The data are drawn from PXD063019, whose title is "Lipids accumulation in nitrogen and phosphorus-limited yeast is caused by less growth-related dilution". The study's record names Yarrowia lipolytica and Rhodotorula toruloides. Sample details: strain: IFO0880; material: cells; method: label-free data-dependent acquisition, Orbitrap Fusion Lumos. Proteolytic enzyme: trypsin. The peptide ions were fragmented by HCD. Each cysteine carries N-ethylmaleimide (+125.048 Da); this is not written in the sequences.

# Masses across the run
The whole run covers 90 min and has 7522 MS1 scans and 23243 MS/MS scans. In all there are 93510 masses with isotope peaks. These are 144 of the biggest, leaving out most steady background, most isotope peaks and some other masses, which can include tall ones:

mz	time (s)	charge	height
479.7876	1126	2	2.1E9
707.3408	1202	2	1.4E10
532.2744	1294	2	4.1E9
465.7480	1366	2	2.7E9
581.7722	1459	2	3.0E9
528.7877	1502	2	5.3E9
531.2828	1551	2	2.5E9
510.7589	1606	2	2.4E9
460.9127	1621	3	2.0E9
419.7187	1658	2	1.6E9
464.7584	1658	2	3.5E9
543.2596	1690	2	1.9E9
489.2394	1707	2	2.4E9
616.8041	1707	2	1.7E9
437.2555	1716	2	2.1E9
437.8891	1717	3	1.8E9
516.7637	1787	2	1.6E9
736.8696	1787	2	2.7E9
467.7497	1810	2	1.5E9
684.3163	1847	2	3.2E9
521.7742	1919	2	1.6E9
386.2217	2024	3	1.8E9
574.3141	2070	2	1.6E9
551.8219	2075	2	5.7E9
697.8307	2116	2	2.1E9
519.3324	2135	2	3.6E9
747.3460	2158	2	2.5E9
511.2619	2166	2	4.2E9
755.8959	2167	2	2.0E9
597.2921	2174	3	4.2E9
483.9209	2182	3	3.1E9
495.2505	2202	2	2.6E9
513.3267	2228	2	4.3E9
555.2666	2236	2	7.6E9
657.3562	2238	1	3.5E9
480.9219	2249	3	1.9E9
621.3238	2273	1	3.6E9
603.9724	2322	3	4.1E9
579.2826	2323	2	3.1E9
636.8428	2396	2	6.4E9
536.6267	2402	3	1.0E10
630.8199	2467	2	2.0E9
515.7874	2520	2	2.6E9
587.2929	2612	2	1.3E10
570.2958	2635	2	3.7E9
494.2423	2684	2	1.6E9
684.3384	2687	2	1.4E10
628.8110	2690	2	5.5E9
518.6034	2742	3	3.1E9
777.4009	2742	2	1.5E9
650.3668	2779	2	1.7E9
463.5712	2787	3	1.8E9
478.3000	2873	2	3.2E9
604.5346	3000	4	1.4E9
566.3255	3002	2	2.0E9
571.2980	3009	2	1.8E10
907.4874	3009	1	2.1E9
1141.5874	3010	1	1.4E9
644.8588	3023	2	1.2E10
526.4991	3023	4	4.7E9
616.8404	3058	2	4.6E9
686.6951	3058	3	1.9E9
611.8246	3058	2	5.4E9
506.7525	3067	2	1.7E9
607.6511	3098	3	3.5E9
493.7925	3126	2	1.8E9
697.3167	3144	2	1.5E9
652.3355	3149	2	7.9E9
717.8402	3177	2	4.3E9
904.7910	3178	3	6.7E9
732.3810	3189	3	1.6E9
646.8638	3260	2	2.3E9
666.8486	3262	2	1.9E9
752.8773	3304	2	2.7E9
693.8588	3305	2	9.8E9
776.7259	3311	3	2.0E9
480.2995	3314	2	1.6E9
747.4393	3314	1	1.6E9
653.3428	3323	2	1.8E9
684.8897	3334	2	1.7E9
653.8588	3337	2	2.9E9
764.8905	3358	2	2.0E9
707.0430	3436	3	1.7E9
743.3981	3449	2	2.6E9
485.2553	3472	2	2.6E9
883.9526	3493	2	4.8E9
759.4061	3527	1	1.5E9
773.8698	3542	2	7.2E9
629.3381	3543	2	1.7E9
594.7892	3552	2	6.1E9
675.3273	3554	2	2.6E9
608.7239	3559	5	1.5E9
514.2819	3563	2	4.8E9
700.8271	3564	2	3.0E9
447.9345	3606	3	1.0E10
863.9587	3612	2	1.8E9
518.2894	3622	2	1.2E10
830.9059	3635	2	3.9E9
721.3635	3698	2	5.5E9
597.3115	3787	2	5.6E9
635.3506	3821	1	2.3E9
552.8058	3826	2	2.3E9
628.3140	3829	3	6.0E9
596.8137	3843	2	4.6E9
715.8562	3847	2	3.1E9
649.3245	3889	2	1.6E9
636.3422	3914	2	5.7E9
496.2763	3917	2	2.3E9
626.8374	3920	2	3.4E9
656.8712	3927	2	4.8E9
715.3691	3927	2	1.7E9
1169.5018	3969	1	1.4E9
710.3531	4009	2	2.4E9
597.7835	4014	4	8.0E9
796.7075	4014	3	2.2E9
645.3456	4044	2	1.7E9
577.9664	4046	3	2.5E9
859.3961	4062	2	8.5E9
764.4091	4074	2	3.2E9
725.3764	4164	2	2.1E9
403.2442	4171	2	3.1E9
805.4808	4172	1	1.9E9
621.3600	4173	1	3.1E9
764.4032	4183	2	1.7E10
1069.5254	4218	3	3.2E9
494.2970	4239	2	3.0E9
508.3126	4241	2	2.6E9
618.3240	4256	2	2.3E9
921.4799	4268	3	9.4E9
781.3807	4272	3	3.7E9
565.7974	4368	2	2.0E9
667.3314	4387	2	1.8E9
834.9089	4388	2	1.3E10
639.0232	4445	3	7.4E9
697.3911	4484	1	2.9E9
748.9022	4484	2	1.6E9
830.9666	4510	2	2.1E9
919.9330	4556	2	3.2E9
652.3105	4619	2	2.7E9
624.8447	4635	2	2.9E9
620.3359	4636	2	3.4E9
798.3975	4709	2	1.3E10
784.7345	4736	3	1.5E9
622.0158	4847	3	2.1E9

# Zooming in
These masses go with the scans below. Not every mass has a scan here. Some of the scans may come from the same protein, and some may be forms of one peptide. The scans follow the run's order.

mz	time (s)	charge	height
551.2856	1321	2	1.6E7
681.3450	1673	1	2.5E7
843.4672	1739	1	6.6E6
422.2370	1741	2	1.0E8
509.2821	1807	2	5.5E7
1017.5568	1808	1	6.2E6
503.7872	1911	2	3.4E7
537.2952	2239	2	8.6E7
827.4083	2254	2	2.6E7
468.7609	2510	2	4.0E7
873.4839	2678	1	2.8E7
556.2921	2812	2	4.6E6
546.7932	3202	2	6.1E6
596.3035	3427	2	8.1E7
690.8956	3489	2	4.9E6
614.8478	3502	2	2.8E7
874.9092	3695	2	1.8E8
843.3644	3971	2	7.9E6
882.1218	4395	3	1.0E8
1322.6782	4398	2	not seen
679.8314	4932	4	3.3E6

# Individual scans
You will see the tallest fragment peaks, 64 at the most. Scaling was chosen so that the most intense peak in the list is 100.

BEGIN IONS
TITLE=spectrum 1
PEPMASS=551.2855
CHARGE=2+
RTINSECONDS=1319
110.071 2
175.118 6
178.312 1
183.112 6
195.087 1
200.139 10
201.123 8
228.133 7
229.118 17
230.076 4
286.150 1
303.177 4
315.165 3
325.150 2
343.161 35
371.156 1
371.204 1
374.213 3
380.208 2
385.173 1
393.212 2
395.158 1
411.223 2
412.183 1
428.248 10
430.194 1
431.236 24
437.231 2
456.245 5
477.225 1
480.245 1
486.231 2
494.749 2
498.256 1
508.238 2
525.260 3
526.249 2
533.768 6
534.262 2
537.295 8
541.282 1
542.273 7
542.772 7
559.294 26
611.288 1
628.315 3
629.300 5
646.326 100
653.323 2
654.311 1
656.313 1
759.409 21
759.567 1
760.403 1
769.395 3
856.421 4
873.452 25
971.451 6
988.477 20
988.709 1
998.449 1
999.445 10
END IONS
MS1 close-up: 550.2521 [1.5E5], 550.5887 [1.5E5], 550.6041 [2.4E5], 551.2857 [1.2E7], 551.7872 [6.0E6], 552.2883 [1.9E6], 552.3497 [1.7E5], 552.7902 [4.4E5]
Matched peaks: {"175.118": "y(1) +R", "303.177": "y(2) +Q", "374.213": "y(3) +A", "431.236": "y(4) +G", "559.294": "y(5) +Q", "646.326": "y(6) +S", "759.409": "y(7) +L", "380.208": "y(7)²⁺", "873.452": "y(8) +N", "437.231": "y(8)²⁺", "988.477": "y(9) +D", "494.749": "y(9)²⁺", "229.118": "b(2) +LD", "343.161": "b(3) +N", "456.245": "b(4) +L", "286.150": "y(2)-NH3", "628.315": "y(6)-H2O", "629.300": "y(6)-NH3", "371.204": "y(7)-H2O²⁺", "856.421": "y(8)-NH3", "971.451": "y(9)-NH3", "486.231": "y(9)-NH3²⁺", "325.150": "b(3)-H2O", "526.249": "b(5)-NH3", "653.323": "b(6)-H2O", "654.311": "b(6)-NH3", "201.123": "a(2)", "315.165": "a(3)", "428.248": "a(4)", "542.772": "parent-NH3²⁺", "200.139": "internal NL-CO", "228.133": "internal NL", "230.076": "internal DN", "430.194": "internal DNLS"}
Match: LDNLSQGAQR (high)

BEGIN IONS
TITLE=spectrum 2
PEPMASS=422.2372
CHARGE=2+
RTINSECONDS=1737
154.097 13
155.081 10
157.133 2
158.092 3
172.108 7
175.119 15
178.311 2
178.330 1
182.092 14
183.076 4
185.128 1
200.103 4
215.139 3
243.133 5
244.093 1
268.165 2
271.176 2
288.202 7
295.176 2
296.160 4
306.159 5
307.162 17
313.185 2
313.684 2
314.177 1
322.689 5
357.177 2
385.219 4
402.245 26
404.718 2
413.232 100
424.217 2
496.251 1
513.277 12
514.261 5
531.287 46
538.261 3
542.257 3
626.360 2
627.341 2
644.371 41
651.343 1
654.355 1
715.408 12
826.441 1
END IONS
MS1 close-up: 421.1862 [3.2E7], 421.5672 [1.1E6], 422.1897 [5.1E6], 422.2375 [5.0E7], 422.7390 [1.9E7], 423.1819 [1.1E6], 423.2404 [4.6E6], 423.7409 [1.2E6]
Matched peaks: {"175.119": "y(1) +R", "288.202": "y(2) +L", "402.245": "y(3) +N", "531.287": "y(4) +E", "644.371": "y(5) +L", "322.689": "y(5)²⁺", "715.408": "y(6) +A", "200.103": "b(2) +QA", "313.185": "b(3) +L", "158.092": "y(1)-NH3", "271.176": "y(2)-NH3", "385.219": "y(3)-NH3", "513.277": "y(4)-H2O", "514.261": "y(4)-NH3", "626.360": "y(5)-H2O", "627.341": "y(5)-NH3", "313.684": "y(5)-H2O²⁺", "314.177": "y(5)-NH3²⁺", "182.092": "b(2)-H2O", "183.076": "b(2)-NH3", "295.176": "b(3)-H2O", "296.160": "b(3)-NH3", "424.217": "b(4)-H2O", "538.261": "b(5)-H2O", "651.343": "b(6)-H2O", "172.108": "a(2)", "413.232": "parent-H2O²⁺", "157.133": "internal AL-CO", "185.128": "internal AL", "215.139": "internal LE-CO", "243.133": "internal LE", "244.093": "internal EN", "357.177": "internal LEN"}
Match: QALENLR (fairly high)

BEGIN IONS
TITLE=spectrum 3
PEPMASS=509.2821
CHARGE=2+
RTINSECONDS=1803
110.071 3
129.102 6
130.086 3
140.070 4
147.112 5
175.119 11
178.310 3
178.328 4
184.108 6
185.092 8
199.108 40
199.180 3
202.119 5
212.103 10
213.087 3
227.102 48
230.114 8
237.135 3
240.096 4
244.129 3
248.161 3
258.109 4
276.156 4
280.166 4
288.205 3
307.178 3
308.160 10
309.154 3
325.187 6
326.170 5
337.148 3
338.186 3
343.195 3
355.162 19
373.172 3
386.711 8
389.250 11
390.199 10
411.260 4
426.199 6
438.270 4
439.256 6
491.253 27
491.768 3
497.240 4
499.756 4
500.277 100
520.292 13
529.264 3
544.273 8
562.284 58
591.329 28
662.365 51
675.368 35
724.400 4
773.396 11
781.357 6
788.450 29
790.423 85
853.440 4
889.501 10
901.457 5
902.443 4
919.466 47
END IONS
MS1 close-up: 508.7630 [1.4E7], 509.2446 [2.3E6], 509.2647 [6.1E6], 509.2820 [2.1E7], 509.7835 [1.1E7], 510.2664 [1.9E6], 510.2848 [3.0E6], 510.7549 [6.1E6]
Matched peaks: {"147.112": "y(1) +K", "276.156": "y(2) +E", "390.199": "y(3) +N", "491.253": "y(4) +T", "562.284": "y(5) +A", "675.368": "y(6) +L", "338.186": "y(6)²⁺", "788.450": "y(7) +L", "889.501": "y(8) +T", "230.114": "b(2) +QT", "343.195": "b(3) +L", "129.102": "y(1)-H2O", "130.086": "y(1)-NH3", "373.172": "y(3)-NH3", "544.273": "y(5)-H2O", "212.103": "b(2)-H2O", "213.087": "b(2)-NH3", "325.187": "b(3)-H2O", "326.170": "b(3)-NH3", "438.270": "b(4)-H2O", "439.256": "b(4)-NH3", "724.400": "b(7)-H2O", "853.440": "b(8)-H2O", "202.119": "a(2)", "500.277": "parent-H2O²⁺"}
Match: QTLLATNEK (high)

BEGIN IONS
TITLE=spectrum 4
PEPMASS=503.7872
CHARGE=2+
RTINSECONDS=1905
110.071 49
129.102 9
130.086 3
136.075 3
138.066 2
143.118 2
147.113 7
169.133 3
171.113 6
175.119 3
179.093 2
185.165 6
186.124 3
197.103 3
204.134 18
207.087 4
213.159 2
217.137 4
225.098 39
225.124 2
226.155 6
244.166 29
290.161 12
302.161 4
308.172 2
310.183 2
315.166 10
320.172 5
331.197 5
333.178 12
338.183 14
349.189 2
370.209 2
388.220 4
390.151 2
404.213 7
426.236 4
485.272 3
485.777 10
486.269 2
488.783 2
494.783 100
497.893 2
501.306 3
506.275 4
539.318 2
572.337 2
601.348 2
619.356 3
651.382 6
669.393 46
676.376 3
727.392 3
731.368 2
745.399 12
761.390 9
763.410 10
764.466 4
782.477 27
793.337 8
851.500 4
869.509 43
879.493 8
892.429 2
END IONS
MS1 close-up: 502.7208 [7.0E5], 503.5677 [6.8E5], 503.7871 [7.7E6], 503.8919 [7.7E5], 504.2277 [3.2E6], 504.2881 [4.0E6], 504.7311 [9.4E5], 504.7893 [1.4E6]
Matched peaks: {"147.113": "y(1) +K", "244.166": "y(2) +P", "331.197": "y(3) +S", "388.220": "y(4) +G", "501.306": "y(5) +L", "572.337": "y(6) +A", "669.393": "y(7) +P", "782.477": "y(8) +L", "869.509": "y(9) +S", "225.098": "b(2) +HS", "338.183": "b(3) +L", "506.275": "b(5) +PA", "619.356": "b(6) +L", "310.183": "b(6)²⁺", "676.376": "b(7) +G", "763.410": "b(8) +S", "129.102": "y(1)-H2O", "130.086": "y(1)-NH3", "226.155": "y(2)-H2O", "370.209": "y(4)-H2O", "651.382": "y(7)-H2O", "764.466": "y(8)-H2O", "851.500": "y(9)-H2O", "207.087": "b(2)-H2O", "320.172": "b(3)-H2O", "601.348": "b(6)-H2O", "745.399": "b(8)-H2O", "197.103": "a(2)", "494.783": "parent-H2O²⁺", "143.118": "internal LG-CO", "171.113": "internal LG", "426.236": "internal PALGS", "110.071": "imm(H)"}
Match: HSLPALGSPK (high)

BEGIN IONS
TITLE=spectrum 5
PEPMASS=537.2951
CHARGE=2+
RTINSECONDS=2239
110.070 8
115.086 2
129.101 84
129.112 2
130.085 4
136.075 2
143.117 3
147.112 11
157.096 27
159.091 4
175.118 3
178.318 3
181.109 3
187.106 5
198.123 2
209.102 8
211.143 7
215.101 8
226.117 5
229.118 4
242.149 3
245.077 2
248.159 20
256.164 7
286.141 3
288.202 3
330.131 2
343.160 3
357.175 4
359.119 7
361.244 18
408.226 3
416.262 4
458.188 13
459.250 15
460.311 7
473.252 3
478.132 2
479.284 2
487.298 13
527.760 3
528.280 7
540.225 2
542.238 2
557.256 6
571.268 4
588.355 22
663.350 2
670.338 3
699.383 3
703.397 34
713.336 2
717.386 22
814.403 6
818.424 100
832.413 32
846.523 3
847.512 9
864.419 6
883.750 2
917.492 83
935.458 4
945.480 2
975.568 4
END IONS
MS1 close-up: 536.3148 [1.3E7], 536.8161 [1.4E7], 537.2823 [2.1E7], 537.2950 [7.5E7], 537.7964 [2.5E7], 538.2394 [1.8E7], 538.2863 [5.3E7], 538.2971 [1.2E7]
Matched peaks: {"147.112": "y(1) +K", "248.159": "y(2) +T", "361.244": "y(3) +I", "460.311": "y(4) +V", "703.397": "y(6) +DQ", "818.424": "y(7) +D", "917.492": "y(8) +V", "459.250": "y(8)²⁺", "157.096": "b(2) +GV", "256.164": "b(3) +V", "713.336": "b(7)", "130.085": "y(1)-NH3", "129.101": "a(2)", "528.280": "parent-H2O²⁺", "187.106": "internal VD-CO", "215.101": "internal VD", "330.131": "internal VDD", "343.160": "internal DQV", "359.119": "internal DDQ", "458.188": "internal VDDQ"}
Match: GVVDDQVITK (high)
Further peaks fit a co-eluting peptide: AGLDETAQLR (2+), giving y(1) 175.118, b(3) 242.149, y(2) 288.202, b(4) 357.175, y(3) 416.262, y(4) 487.298, y(6) 717.386, y(7) 832.413

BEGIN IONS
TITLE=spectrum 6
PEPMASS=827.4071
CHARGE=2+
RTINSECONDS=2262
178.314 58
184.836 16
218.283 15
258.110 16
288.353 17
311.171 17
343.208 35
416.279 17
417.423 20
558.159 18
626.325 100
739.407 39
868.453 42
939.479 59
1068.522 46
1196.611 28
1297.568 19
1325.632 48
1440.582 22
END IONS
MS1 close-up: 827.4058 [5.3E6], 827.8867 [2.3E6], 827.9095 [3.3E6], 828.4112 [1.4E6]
Matched peaks: {"343.208": "y(3) +APR", "626.325": "y(6) +PAD", "739.407": "y(7) +L", "868.453": "y(8) +E", "939.479": "y(9) +A", "1068.522": "y(10) +E", "1325.632": "y(12) +EQ", "311.171": "b(3)-H2O", "258.110": "internal QE"}
Match: VTQEQEAELPADAPR (high)

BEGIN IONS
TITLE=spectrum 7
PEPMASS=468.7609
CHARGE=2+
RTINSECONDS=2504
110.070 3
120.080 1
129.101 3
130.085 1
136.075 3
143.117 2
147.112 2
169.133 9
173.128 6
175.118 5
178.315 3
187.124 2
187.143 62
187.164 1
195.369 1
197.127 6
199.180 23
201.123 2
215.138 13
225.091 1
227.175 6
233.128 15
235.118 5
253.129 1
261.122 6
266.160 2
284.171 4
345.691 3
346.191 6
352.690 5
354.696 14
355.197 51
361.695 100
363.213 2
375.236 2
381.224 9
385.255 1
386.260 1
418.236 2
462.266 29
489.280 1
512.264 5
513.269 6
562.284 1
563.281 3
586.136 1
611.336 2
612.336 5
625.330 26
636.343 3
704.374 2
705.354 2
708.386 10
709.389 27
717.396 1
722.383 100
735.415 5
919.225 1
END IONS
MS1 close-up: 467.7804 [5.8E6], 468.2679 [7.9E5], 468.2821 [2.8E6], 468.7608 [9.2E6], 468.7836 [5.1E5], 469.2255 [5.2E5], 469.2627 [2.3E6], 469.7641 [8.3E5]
Matched peaks: {"175.118": "y(1) +R", "375.236": "y(3) +SL", "462.266": "y(4) +S", "625.330": "y(5) +Y", "722.383": "y(6) +P", "361.695": "y(6)²⁺", "418.236": "y(7)²⁺ +L", "215.138": "b(2) +TL", "562.284": "b(5) +PYS", "704.374": "y(6)-H2O", "705.354": "y(6)-NH3", "352.690": "y(6)-H2O²⁺", "197.127": "b(2)-H2O", "187.143": "a(2)", "173.128": "internal SL-CO", "201.123": "internal SL", "233.128": "internal PY-CO", "261.122": "internal PY", "136.075": "imm(Y)"}
Match: TLPYSSLR (fairly high)
Further peaks fit a co-eluting peptide: LLPVMPHK (2+), giving y(1) 147.112, b(2) 227.175, y(2) 284.171, y(3) 381.224, y(4) 512.264, y(5) 611.336, y(6) 708.386

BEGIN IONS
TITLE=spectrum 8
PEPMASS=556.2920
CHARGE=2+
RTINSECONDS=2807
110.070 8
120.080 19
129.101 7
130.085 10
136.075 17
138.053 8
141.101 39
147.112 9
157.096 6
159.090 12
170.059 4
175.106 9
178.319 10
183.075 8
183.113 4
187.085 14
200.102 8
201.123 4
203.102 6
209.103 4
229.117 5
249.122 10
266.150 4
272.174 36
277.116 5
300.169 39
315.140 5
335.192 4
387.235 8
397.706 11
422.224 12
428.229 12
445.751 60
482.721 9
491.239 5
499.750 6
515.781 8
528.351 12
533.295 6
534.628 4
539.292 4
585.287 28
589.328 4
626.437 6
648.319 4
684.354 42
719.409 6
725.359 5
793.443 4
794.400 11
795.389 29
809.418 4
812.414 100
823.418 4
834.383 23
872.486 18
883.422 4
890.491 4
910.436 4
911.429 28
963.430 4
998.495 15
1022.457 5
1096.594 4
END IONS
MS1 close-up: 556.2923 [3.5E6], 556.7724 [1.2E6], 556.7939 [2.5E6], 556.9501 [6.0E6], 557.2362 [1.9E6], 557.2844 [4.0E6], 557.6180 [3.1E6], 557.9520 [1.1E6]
Matched peaks: {"147.112": "y(1) +K", "335.192": "y(3) +TS", "422.224": "y(4) +S", "585.287": "y(5) +Y", "684.354": "y(6) +V", "812.414": "y(7) +Q", "998.495": "y(8) +W", "499.750": "y(8)²⁺", "300.169": "b(2) +LW", "428.229": "b(3) +Q", "129.101": "y(1)-H2O", "130.085": "y(1)-NH3", "203.102": "y(4)-NH3²⁺", "794.400": "y(7)-H2O", "795.389": "y(7)-NH3", "397.706": "y(7)-H2O²⁺", "491.239": "y(8)-NH3²⁺", "272.174": "a(2)", "136.075": "imm(Y)", "159.090": "imm(W)"}
Match: LWQVYSTSK (high)

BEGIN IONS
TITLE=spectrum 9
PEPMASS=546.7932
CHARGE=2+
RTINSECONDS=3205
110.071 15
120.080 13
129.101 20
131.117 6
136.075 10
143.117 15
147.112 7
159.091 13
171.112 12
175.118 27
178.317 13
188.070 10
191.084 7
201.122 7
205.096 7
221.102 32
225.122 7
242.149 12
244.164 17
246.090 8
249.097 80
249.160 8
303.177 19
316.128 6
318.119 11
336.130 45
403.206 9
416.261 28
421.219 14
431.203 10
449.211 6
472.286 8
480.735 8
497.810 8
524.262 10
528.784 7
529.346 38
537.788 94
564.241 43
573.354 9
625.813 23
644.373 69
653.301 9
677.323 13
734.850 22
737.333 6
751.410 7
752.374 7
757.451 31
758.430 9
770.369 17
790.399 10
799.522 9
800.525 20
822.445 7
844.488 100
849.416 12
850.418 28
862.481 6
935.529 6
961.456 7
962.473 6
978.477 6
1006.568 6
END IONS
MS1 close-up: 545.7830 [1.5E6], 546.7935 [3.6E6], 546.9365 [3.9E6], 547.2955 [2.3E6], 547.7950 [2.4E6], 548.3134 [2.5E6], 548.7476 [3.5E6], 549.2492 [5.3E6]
Matched peaks: {"175.118": "y(1) +R", "303.177": "y(2) +Q", "416.261": "y(3) +L", "529.346": "y(4) +L", "644.373": "y(5) +D", "757.451": "y(6) +L", "844.488": "y(7) +S", "249.097": "b(2) +[Gln->pyro-Glu]-QH", "336.130": "b(3) +S", "449.211": "b(4) +L", "564.241": "b(5) +D", "677.323": "b(6) +L", "790.399": "b(7) +L", "318.119": "b(3)-H2O", "431.203": "b(4)-H2O", "221.102": "a(2)", "421.219": "a(4)", "537.788": "parent-H2O²⁺", "201.122": "internal SL", "242.149": "internal LQ", "110.071": "imm(H)"}
Match: [Gln->pyro-Glu]-QHSLDLLQR (high)
Further peaks fit a co-eluting peptide: VASM[Oxidation]CAIAHQELPK (3+), giving y(1) 147.112, b(2) 171.112, y(2) 244.164, y(6) 751.410, y(7) 822.445, y(8) 935.529, y(9) 1006.568

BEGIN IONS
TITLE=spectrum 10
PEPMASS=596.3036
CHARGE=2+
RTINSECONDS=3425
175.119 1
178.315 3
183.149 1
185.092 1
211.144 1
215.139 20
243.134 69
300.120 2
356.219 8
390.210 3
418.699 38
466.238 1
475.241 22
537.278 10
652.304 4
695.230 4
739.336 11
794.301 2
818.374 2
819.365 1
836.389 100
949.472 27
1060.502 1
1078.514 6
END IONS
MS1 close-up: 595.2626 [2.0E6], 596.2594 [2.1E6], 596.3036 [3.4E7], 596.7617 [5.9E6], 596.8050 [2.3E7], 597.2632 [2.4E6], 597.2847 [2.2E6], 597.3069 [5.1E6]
Matched peaks: {"175.119": "y(1) +R", "390.210": "y(4) +GAS", "537.278": "y(5) +F", "652.304": "y(6) +D", "739.336": "y(7) +S", "836.389": "y(8) +P", "418.699": "y(8)²⁺", "949.472": "y(9) +L", "475.241": "y(9)²⁺", "1078.514": "y(10) +E", "243.134": "b(2) +IE", "356.219": "b(3) +L", "818.374": "y(8)-H2O", "819.365": "y(8)-NH3", "466.238": "y(9)-H2O²⁺", "1060.502": "y(10)-H2O", "215.139": "a(2)", "183.149": "internal LP-CO", "185.092": "internal PS", "211.144": "internal LP", "300.120": "internal PSD"}
Match: IELPSDFGASR (high)

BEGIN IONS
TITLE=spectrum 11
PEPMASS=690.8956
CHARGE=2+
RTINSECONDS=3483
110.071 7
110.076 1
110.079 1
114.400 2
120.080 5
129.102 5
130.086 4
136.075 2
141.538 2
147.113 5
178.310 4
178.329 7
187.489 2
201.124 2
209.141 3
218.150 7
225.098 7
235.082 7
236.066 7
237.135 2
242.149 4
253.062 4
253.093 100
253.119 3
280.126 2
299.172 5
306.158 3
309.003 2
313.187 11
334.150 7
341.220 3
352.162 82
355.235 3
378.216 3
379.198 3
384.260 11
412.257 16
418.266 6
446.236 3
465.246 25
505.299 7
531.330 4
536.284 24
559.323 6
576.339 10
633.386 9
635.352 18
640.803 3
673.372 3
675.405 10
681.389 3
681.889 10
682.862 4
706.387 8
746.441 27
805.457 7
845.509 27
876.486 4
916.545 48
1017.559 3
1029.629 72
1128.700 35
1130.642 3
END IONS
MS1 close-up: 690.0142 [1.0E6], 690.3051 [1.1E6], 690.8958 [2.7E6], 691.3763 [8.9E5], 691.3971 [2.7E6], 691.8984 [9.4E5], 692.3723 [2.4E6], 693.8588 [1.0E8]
Matched peaks: {"147.113": "y(1) +K", "218.150": "y(2) +A", "418.266": "y(4) +SI", "505.299": "y(5) +S", "576.339": "y(6) +A", "675.405": "y(7) +V", "746.441": "y(8) +A", "845.509": "y(9) +V", "916.545": "y(10) +A", "1029.629": "y(11) +L", "1128.700": "y(12) +V", "633.386": "y(13)²⁺ +H", "253.093": "b(2) +DH", "352.162": "b(3) +V", "465.246": "b(4) +L", "536.284": "b(5) +A", "635.352": "b(6) +V", "706.387": "b(7) +A", "805.457": "b(8) +V", "876.486": "b(9) +A", "129.102": "y(1)-H2O", "130.086": "y(1)-NH3", "201.124": "y(2)-NH3", "235.082": "b(2)-H2O", "334.150": "b(3)-H2O", "225.098": "a(2)", "681.889": "parent-H2O²⁺", "209.141": "internal HV-CO", "237.135": "internal HV", "242.149": "internal AVA", "341.220": "internal AVAV", "355.235": "internal LAVA", "110.071": "imm(H)"}
Match: DHVLAVAVASSIAK (high)

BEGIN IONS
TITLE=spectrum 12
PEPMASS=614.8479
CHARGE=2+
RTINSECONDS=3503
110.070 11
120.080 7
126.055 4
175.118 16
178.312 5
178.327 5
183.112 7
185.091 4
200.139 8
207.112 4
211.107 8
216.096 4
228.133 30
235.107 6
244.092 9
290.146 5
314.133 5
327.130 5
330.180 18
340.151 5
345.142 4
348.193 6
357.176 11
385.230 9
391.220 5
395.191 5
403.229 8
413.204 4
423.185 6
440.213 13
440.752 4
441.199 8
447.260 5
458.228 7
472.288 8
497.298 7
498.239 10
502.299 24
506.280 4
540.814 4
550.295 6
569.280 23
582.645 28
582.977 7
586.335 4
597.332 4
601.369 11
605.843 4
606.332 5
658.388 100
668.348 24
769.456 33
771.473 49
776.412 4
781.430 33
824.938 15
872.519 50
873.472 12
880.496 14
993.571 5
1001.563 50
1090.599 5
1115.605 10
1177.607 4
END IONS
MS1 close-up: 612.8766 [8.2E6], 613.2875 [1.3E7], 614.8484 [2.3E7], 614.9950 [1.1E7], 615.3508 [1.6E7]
Matched peaks: {"175.118": "y(1) +R", "290.146": "y(2) +D", "403.229": "y(3) +I", "502.299": "y(4) +V", "601.369": "y(5) +V", "658.388": "y(6) +G", "771.473": "y(7) +L", "872.519": "y(8) +T", "1001.563": "y(9) +E", "1115.605": "y(10) +N", "228.133": "b(2) +LN", "357.176": "b(3) +E", "458.228": "b(4) +T", "211.107": "b(2)-NH3", "340.151": "b(3)-NH3", "440.213": "b(4)-H2O", "441.199": "b(4)-NH3", "200.139": "a(2)", "605.843": "parent-H2O²⁺", "606.332": "parent-NH3²⁺", "216.096": "internal NE-CO", "244.092": "internal NE", "327.130": "internal NET-H2O", "345.142": "internal NET"}
Match: LNETLGVVIDR (high)

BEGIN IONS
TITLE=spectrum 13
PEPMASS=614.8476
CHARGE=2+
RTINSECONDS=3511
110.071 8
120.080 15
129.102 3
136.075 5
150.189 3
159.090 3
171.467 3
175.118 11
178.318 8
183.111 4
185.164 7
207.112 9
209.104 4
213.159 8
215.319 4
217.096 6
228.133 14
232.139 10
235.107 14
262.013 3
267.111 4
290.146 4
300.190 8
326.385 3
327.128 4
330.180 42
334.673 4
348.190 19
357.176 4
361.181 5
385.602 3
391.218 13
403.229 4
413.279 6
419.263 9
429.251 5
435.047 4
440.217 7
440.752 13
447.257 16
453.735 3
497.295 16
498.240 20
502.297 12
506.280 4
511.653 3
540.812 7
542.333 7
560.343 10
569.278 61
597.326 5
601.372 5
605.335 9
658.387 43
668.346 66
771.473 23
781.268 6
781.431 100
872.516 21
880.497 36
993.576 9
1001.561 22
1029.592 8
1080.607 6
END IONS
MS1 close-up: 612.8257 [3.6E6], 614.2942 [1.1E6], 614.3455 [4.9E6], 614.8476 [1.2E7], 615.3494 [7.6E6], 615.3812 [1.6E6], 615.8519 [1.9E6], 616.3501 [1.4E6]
Same precursor as scan 12 and at about the same time. Shared peaks include that scan's y(2), y(3), y(4), y(5), y(6), y(7), y(8) and y(9).
Matched peaks: {"175.118": "y(1) +R", "290.146": "y(2) +D", "403.229": "y(3) +I", "502.297": "y(4) +V", "601.372": "y(5) +V", "658.387": "y(6) +G", "771.473": "y(7) +L", "872.516": "y(8) +T", "1001.561": "y(9) +E", "228.133": "b(2) +LN", "357.176": "b(3) +E", "440.217": "b(4)-H2O"}
Match: LNETLGVVIDR (high)
Further peaks fit a co-eluting peptide: FSLVLVAHEGR (2+), giving y(2) 232.139, b(2) 235.107, b(3) 348.190, y(3) 361.181, b(4) 447.257, y(4) 498.240, b(5) 560.343, y(5) 569.278, y(6) 668.346, y(7) 781.431, y(8) 880.497, y(9) 993.576, y(10) 1080.607

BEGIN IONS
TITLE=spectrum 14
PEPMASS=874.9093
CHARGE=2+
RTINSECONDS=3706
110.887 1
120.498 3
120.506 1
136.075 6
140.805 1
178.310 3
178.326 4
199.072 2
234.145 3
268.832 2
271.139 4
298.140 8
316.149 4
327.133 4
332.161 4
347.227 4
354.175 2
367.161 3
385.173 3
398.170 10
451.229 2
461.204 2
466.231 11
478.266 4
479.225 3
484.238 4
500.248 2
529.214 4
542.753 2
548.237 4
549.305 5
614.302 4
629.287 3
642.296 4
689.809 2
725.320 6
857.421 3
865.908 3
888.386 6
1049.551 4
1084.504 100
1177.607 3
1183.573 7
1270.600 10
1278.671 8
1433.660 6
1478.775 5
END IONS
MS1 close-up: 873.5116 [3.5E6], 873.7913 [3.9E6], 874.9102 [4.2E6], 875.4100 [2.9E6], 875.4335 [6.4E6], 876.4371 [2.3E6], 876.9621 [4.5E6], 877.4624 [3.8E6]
Matched peaks: {"725.320": "y(7)", "888.386": "y(8) +Y", "1084.504": "y(10) +PV", "542.753": "y(10)²⁺", "1183.573": "y(11) +V", "1270.600": "y(12) +S", "1433.660": "y(13) +Y", "316.149": "b(3) +ESV", "199.072": "b(2)-H2O", "298.140": "b(3)-H2O", "461.204": "b(4)-H2O", "548.237": "b(5)-H2O", "865.908": "parent-H2O²⁺", "136.075": "imm(Y)"}
Match: ESVYSVPVYGSDFSGR (fairly high)

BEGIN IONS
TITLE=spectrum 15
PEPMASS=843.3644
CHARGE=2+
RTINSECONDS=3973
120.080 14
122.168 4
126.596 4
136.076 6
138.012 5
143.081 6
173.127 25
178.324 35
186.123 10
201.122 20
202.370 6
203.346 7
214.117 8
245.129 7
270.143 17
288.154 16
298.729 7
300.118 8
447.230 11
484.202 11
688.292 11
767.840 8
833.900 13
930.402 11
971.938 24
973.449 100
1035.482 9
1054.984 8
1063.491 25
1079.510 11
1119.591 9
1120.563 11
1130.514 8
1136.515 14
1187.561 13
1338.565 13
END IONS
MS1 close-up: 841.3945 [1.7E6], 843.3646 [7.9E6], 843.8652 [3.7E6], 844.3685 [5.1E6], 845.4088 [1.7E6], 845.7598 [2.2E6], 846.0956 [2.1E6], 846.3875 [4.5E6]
Matched peaks: {"447.230": "y(4)", "973.449": "y(8)", "1136.515": "y(9) +Y", "1338.565": "y(11) +DS", "120.080": "imm(F)", "136.076": "imm(Y)"}
Match: EAFDSYPEWNGGWK (fairly high)

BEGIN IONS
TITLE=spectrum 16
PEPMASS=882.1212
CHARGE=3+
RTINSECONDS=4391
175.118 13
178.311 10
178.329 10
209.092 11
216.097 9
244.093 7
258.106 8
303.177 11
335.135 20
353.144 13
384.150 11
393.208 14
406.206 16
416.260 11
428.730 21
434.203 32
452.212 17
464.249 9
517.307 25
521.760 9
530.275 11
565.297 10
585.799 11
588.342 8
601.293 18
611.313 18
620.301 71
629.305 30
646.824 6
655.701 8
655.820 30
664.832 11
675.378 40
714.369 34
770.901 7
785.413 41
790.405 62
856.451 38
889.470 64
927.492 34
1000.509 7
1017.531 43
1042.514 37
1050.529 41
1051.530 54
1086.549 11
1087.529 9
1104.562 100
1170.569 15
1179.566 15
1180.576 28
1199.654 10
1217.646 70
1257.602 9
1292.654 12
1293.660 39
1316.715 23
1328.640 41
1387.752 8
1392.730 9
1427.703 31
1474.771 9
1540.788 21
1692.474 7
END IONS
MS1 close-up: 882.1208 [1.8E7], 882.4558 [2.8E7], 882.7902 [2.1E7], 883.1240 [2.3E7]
Matched peaks: {"175.118": "y(1) +R", "303.177": "y(2) +Q", "416.260": "y(3) +L", "517.307": "y(4) +T", "588.342": "y(5) +A", "675.378": "y(6) +S", "790.405": "y(7) +D", "889.470": "y(8) +V", "1017.531": "y(9) +Q", "1104.562": "y(10) +S", "1217.646": "y(11) +L", "1316.715": "y(12) +V", "1387.752": "y(13) +A", "1474.771": "y(14) +S", "601.293": "b(5)", "714.369": "b(6) +L", "785.413": "b(7) +A", "393.208": "b(7)²⁺", "856.451": "b(8) +A", "428.730": "b(8)²⁺", "927.492": "b(9) +A", "464.249": "b(9)²⁺", "1042.514": "b(10) +D", "521.760": "b(10)²⁺", "1170.569": "b(11) +Q", "1257.602": "b(12) +S", "629.305": "b(12)²⁺", "1328.640": "b(13) +A", "664.832": "b(13)²⁺", "1427.703": "b(14) +V", "1540.788": "b(15) +L", "770.901": "b(15)²⁺", "1000.509": "y(9)-NH3", "1086.549": "y(10)-H2O", "1087.529": "y(10)-NH3", "620.301": "b(12)-H2O²⁺", "655.820": "b(13)-H2O²⁺", "216.097": "internal QS", "244.093": "internal DQ", "258.106": "internal AAD"}
Match: RSELDLAAADQSAVLSQVDSATLQR (high)

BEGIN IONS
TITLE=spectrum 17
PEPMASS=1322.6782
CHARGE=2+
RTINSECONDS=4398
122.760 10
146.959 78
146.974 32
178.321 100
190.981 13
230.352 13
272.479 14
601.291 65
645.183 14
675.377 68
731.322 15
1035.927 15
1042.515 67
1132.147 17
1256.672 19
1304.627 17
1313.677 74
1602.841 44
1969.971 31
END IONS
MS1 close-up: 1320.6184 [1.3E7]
The same neutral mass as scan 16, in a different charge state and at about the same time. Recurring here: scan 16's b(5), b(10) and y(6).
Matched peaks: {"675.377": "y(6)", "1602.841": "y(15)", "601.291": "b(5)", "1042.515": "b(10)", "1969.971": "b(19)", "1313.677": "parent-H2O²⁺"}
Match: RSELDLAAADQSAVLSQVDSATLQR (low)

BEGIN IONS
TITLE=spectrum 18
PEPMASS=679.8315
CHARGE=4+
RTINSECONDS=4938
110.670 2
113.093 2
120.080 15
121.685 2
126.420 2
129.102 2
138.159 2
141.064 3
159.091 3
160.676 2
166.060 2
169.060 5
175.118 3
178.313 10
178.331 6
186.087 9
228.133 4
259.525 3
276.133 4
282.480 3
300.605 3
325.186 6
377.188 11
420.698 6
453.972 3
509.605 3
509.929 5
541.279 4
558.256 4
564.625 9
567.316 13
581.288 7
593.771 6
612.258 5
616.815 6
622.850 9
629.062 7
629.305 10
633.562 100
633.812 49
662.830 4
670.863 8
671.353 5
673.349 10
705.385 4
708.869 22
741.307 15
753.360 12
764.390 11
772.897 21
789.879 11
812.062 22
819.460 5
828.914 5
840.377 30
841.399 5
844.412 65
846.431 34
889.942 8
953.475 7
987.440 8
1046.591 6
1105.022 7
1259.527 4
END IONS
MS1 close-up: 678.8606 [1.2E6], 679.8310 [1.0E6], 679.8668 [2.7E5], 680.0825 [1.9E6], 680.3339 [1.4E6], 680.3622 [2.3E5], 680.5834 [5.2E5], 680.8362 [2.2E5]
Matched peaks: {"175.118": "y(1) +R", "541.279": "y(4) +QTH", "753.360": "y(6) +PD", "377.188": "y(6)²⁺", "420.698": "y(7)²⁺ +S", "953.475": "y(8) +L", "581.288": "y(10)²⁺ +HA", "616.815": "y(11)²⁺ +A", "673.349": "y(12)²⁺ +L", "708.869": "y(13)²⁺ +A", "772.897": "y(14)²⁺ +Q", "846.431": "y(15)²⁺ +F", "564.625": "y(15)³⁺", "1105.022": "y(20)²⁺", "812.062": "y(22)³⁺ +PQ", "844.412": "y(23)³⁺ +P", "633.562": "y(23)⁴⁺", "186.087": "b(2) +AN", "764.390": "y(14)-NH3²⁺", "169.060": "b(2)-NH3", "276.133": "internal FQ", "612.258": "internal PPQSSD", "120.080": "imm(F)", "633.812": "y(23)⁴⁺ isotope"}
Match: ANPPQSSDEVFQALAHALSPDQTHR (high)

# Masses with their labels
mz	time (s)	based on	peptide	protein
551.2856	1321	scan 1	LDNLSQGAQR	BY PROTMAP: gi|647394802|emb|CDR36036.1| RHTO0S01e12772g1_1 [Rhodosporidium toruloides] (A0A0K3C6M6)
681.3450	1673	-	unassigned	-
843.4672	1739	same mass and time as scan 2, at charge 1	QALENLR	Putative membrane protein (A0A0K3CAY7)
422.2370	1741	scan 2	QALENLR	Putative membrane protein (A0A0K3CAY7)
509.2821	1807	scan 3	QTLLATNEK	Protein BFR2 (A0A0K3CCM1)
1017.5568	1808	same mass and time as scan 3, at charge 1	QTLLATNEK	Protein BFR2 (A0A0K3CCM1)
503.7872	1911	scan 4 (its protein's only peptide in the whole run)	HSLPALGSPK	Sperm nuclear basic protein PL-I isoform PLIb (A0A2T0AEN3) (rests on one peptide)
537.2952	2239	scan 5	GVVDDQVITK	Condensin complex subunit 1 (A0A0K3CST1)
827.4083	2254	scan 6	VTQEQEAELPADAPR	Putative membrane protein (A0A0K3CAY7)
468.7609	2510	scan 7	TLPYSSLR	DNA replication licensing factor MCM5 (A0A2T0A1G8)
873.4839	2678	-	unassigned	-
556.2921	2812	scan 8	LWQVYSTSK	Condensin complex subunit 1 (A0A0K3CST1)
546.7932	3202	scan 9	[Gln->pyro-Glu]-QHSLDLLQR	BY PROTMAP: gi|647394802|emb|CDR36036.1| RHTO0S01e12772g1_1 [Rhodosporidium toruloides] (A0A0K3C6M6)
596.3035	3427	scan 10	IELPSDFGASR	Protein BFR2 (A0A0K3CCM1)
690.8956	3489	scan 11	DHVLAVAVASSIAK	BY PROTMAP: gi|647394802|emb|CDR36036.1| RHTO0S01e12772g1_1 [Rhodosporidium toruloides] (A0A0K3C6M6)
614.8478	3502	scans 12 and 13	LNETLGVVIDR	BY PROTMAP: gi|647394802|emb|CDR36036.1| RHTO0S01e12772g1_1 [Rhodosporidium toruloides] (A0A0K3C6M6)
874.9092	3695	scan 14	ESVYSVPVYGSDFSGR	DNA replication licensing factor MCM5 (A0A2T0A1G8)
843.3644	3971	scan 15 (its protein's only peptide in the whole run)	EAFDSYPEWNGGWK	BY PROTMAP: gi|472581146|gb|EMS18895.1| MFS transporter, monocarboxylic acid transporter [Rhodosporidium toruloides NP11] gi|647402791|emb|CDR48992.1| RHTO0S22e00804g1_1 [Rhodosporidium toruloides] (A0A0K3CQQ4) (rests on one peptide)
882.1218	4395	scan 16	RSELDLAAADQSAVLSQVDSATLQR	Condensin complex subunit 1 (A0A0K3CST1)
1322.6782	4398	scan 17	RSELDLAAADQSAVLSQVDSATLQR (uncertain)	Condensin complex subunit 1 (A0A0K3CST1), if the peptide is right
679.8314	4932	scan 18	ANPPQSSDEVFQALAHALSPDQTHR	BY PROTMAP: gi|647394802|emb|CDR36036.1| RHTO0S01e12772g1_1 [Rhodosporidium toruloides] (A0A0K3C6M6)

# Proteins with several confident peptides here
- Scans 1, 9, 11, 12, 13 and 18: 5 peptides of BY PROTMAP: gi|647394802|emb|CDR36036.1| RHTO0S01e12772g1_1 [Rhodosporidium toruloides] (FGENESH: predicted gene_2.339, A0A0K3C6M6). These scans cover residues 2-35, 104-117, 594-604 and 852-861 of its 993 residues.
- Scans 2 and 6: 2 peptides of Putative membrane protein (FGENESH: predicted gene_3.370, A0A0K3CAY7). These scans cover residues 14-20 and 76-90 of its 186 residues.
- Scans 3 and 10: 2 peptides of Protein BFR2 (FGENESH: predicted gene_1.777, A0A0K3CCM1). These scans cover residues 248-267 of its 519 residues.
- Scans 5, 8 and 16: 3 peptides of Condensin complex subunit 1 (FGENESH: predicted gene_18.102, A0A0K3CST1). These scans cover residues 592-616 and 775-793 of its 1400 residues. Scan 17 may belong here too.
- Scans 7 and 14: 2 peptides of DNA replication licensing factor MCM5 (AAT19DRAFT_9972, A0A2T0A1G8). These scans cover residues 8-23 and 694-701 of its 742 residues.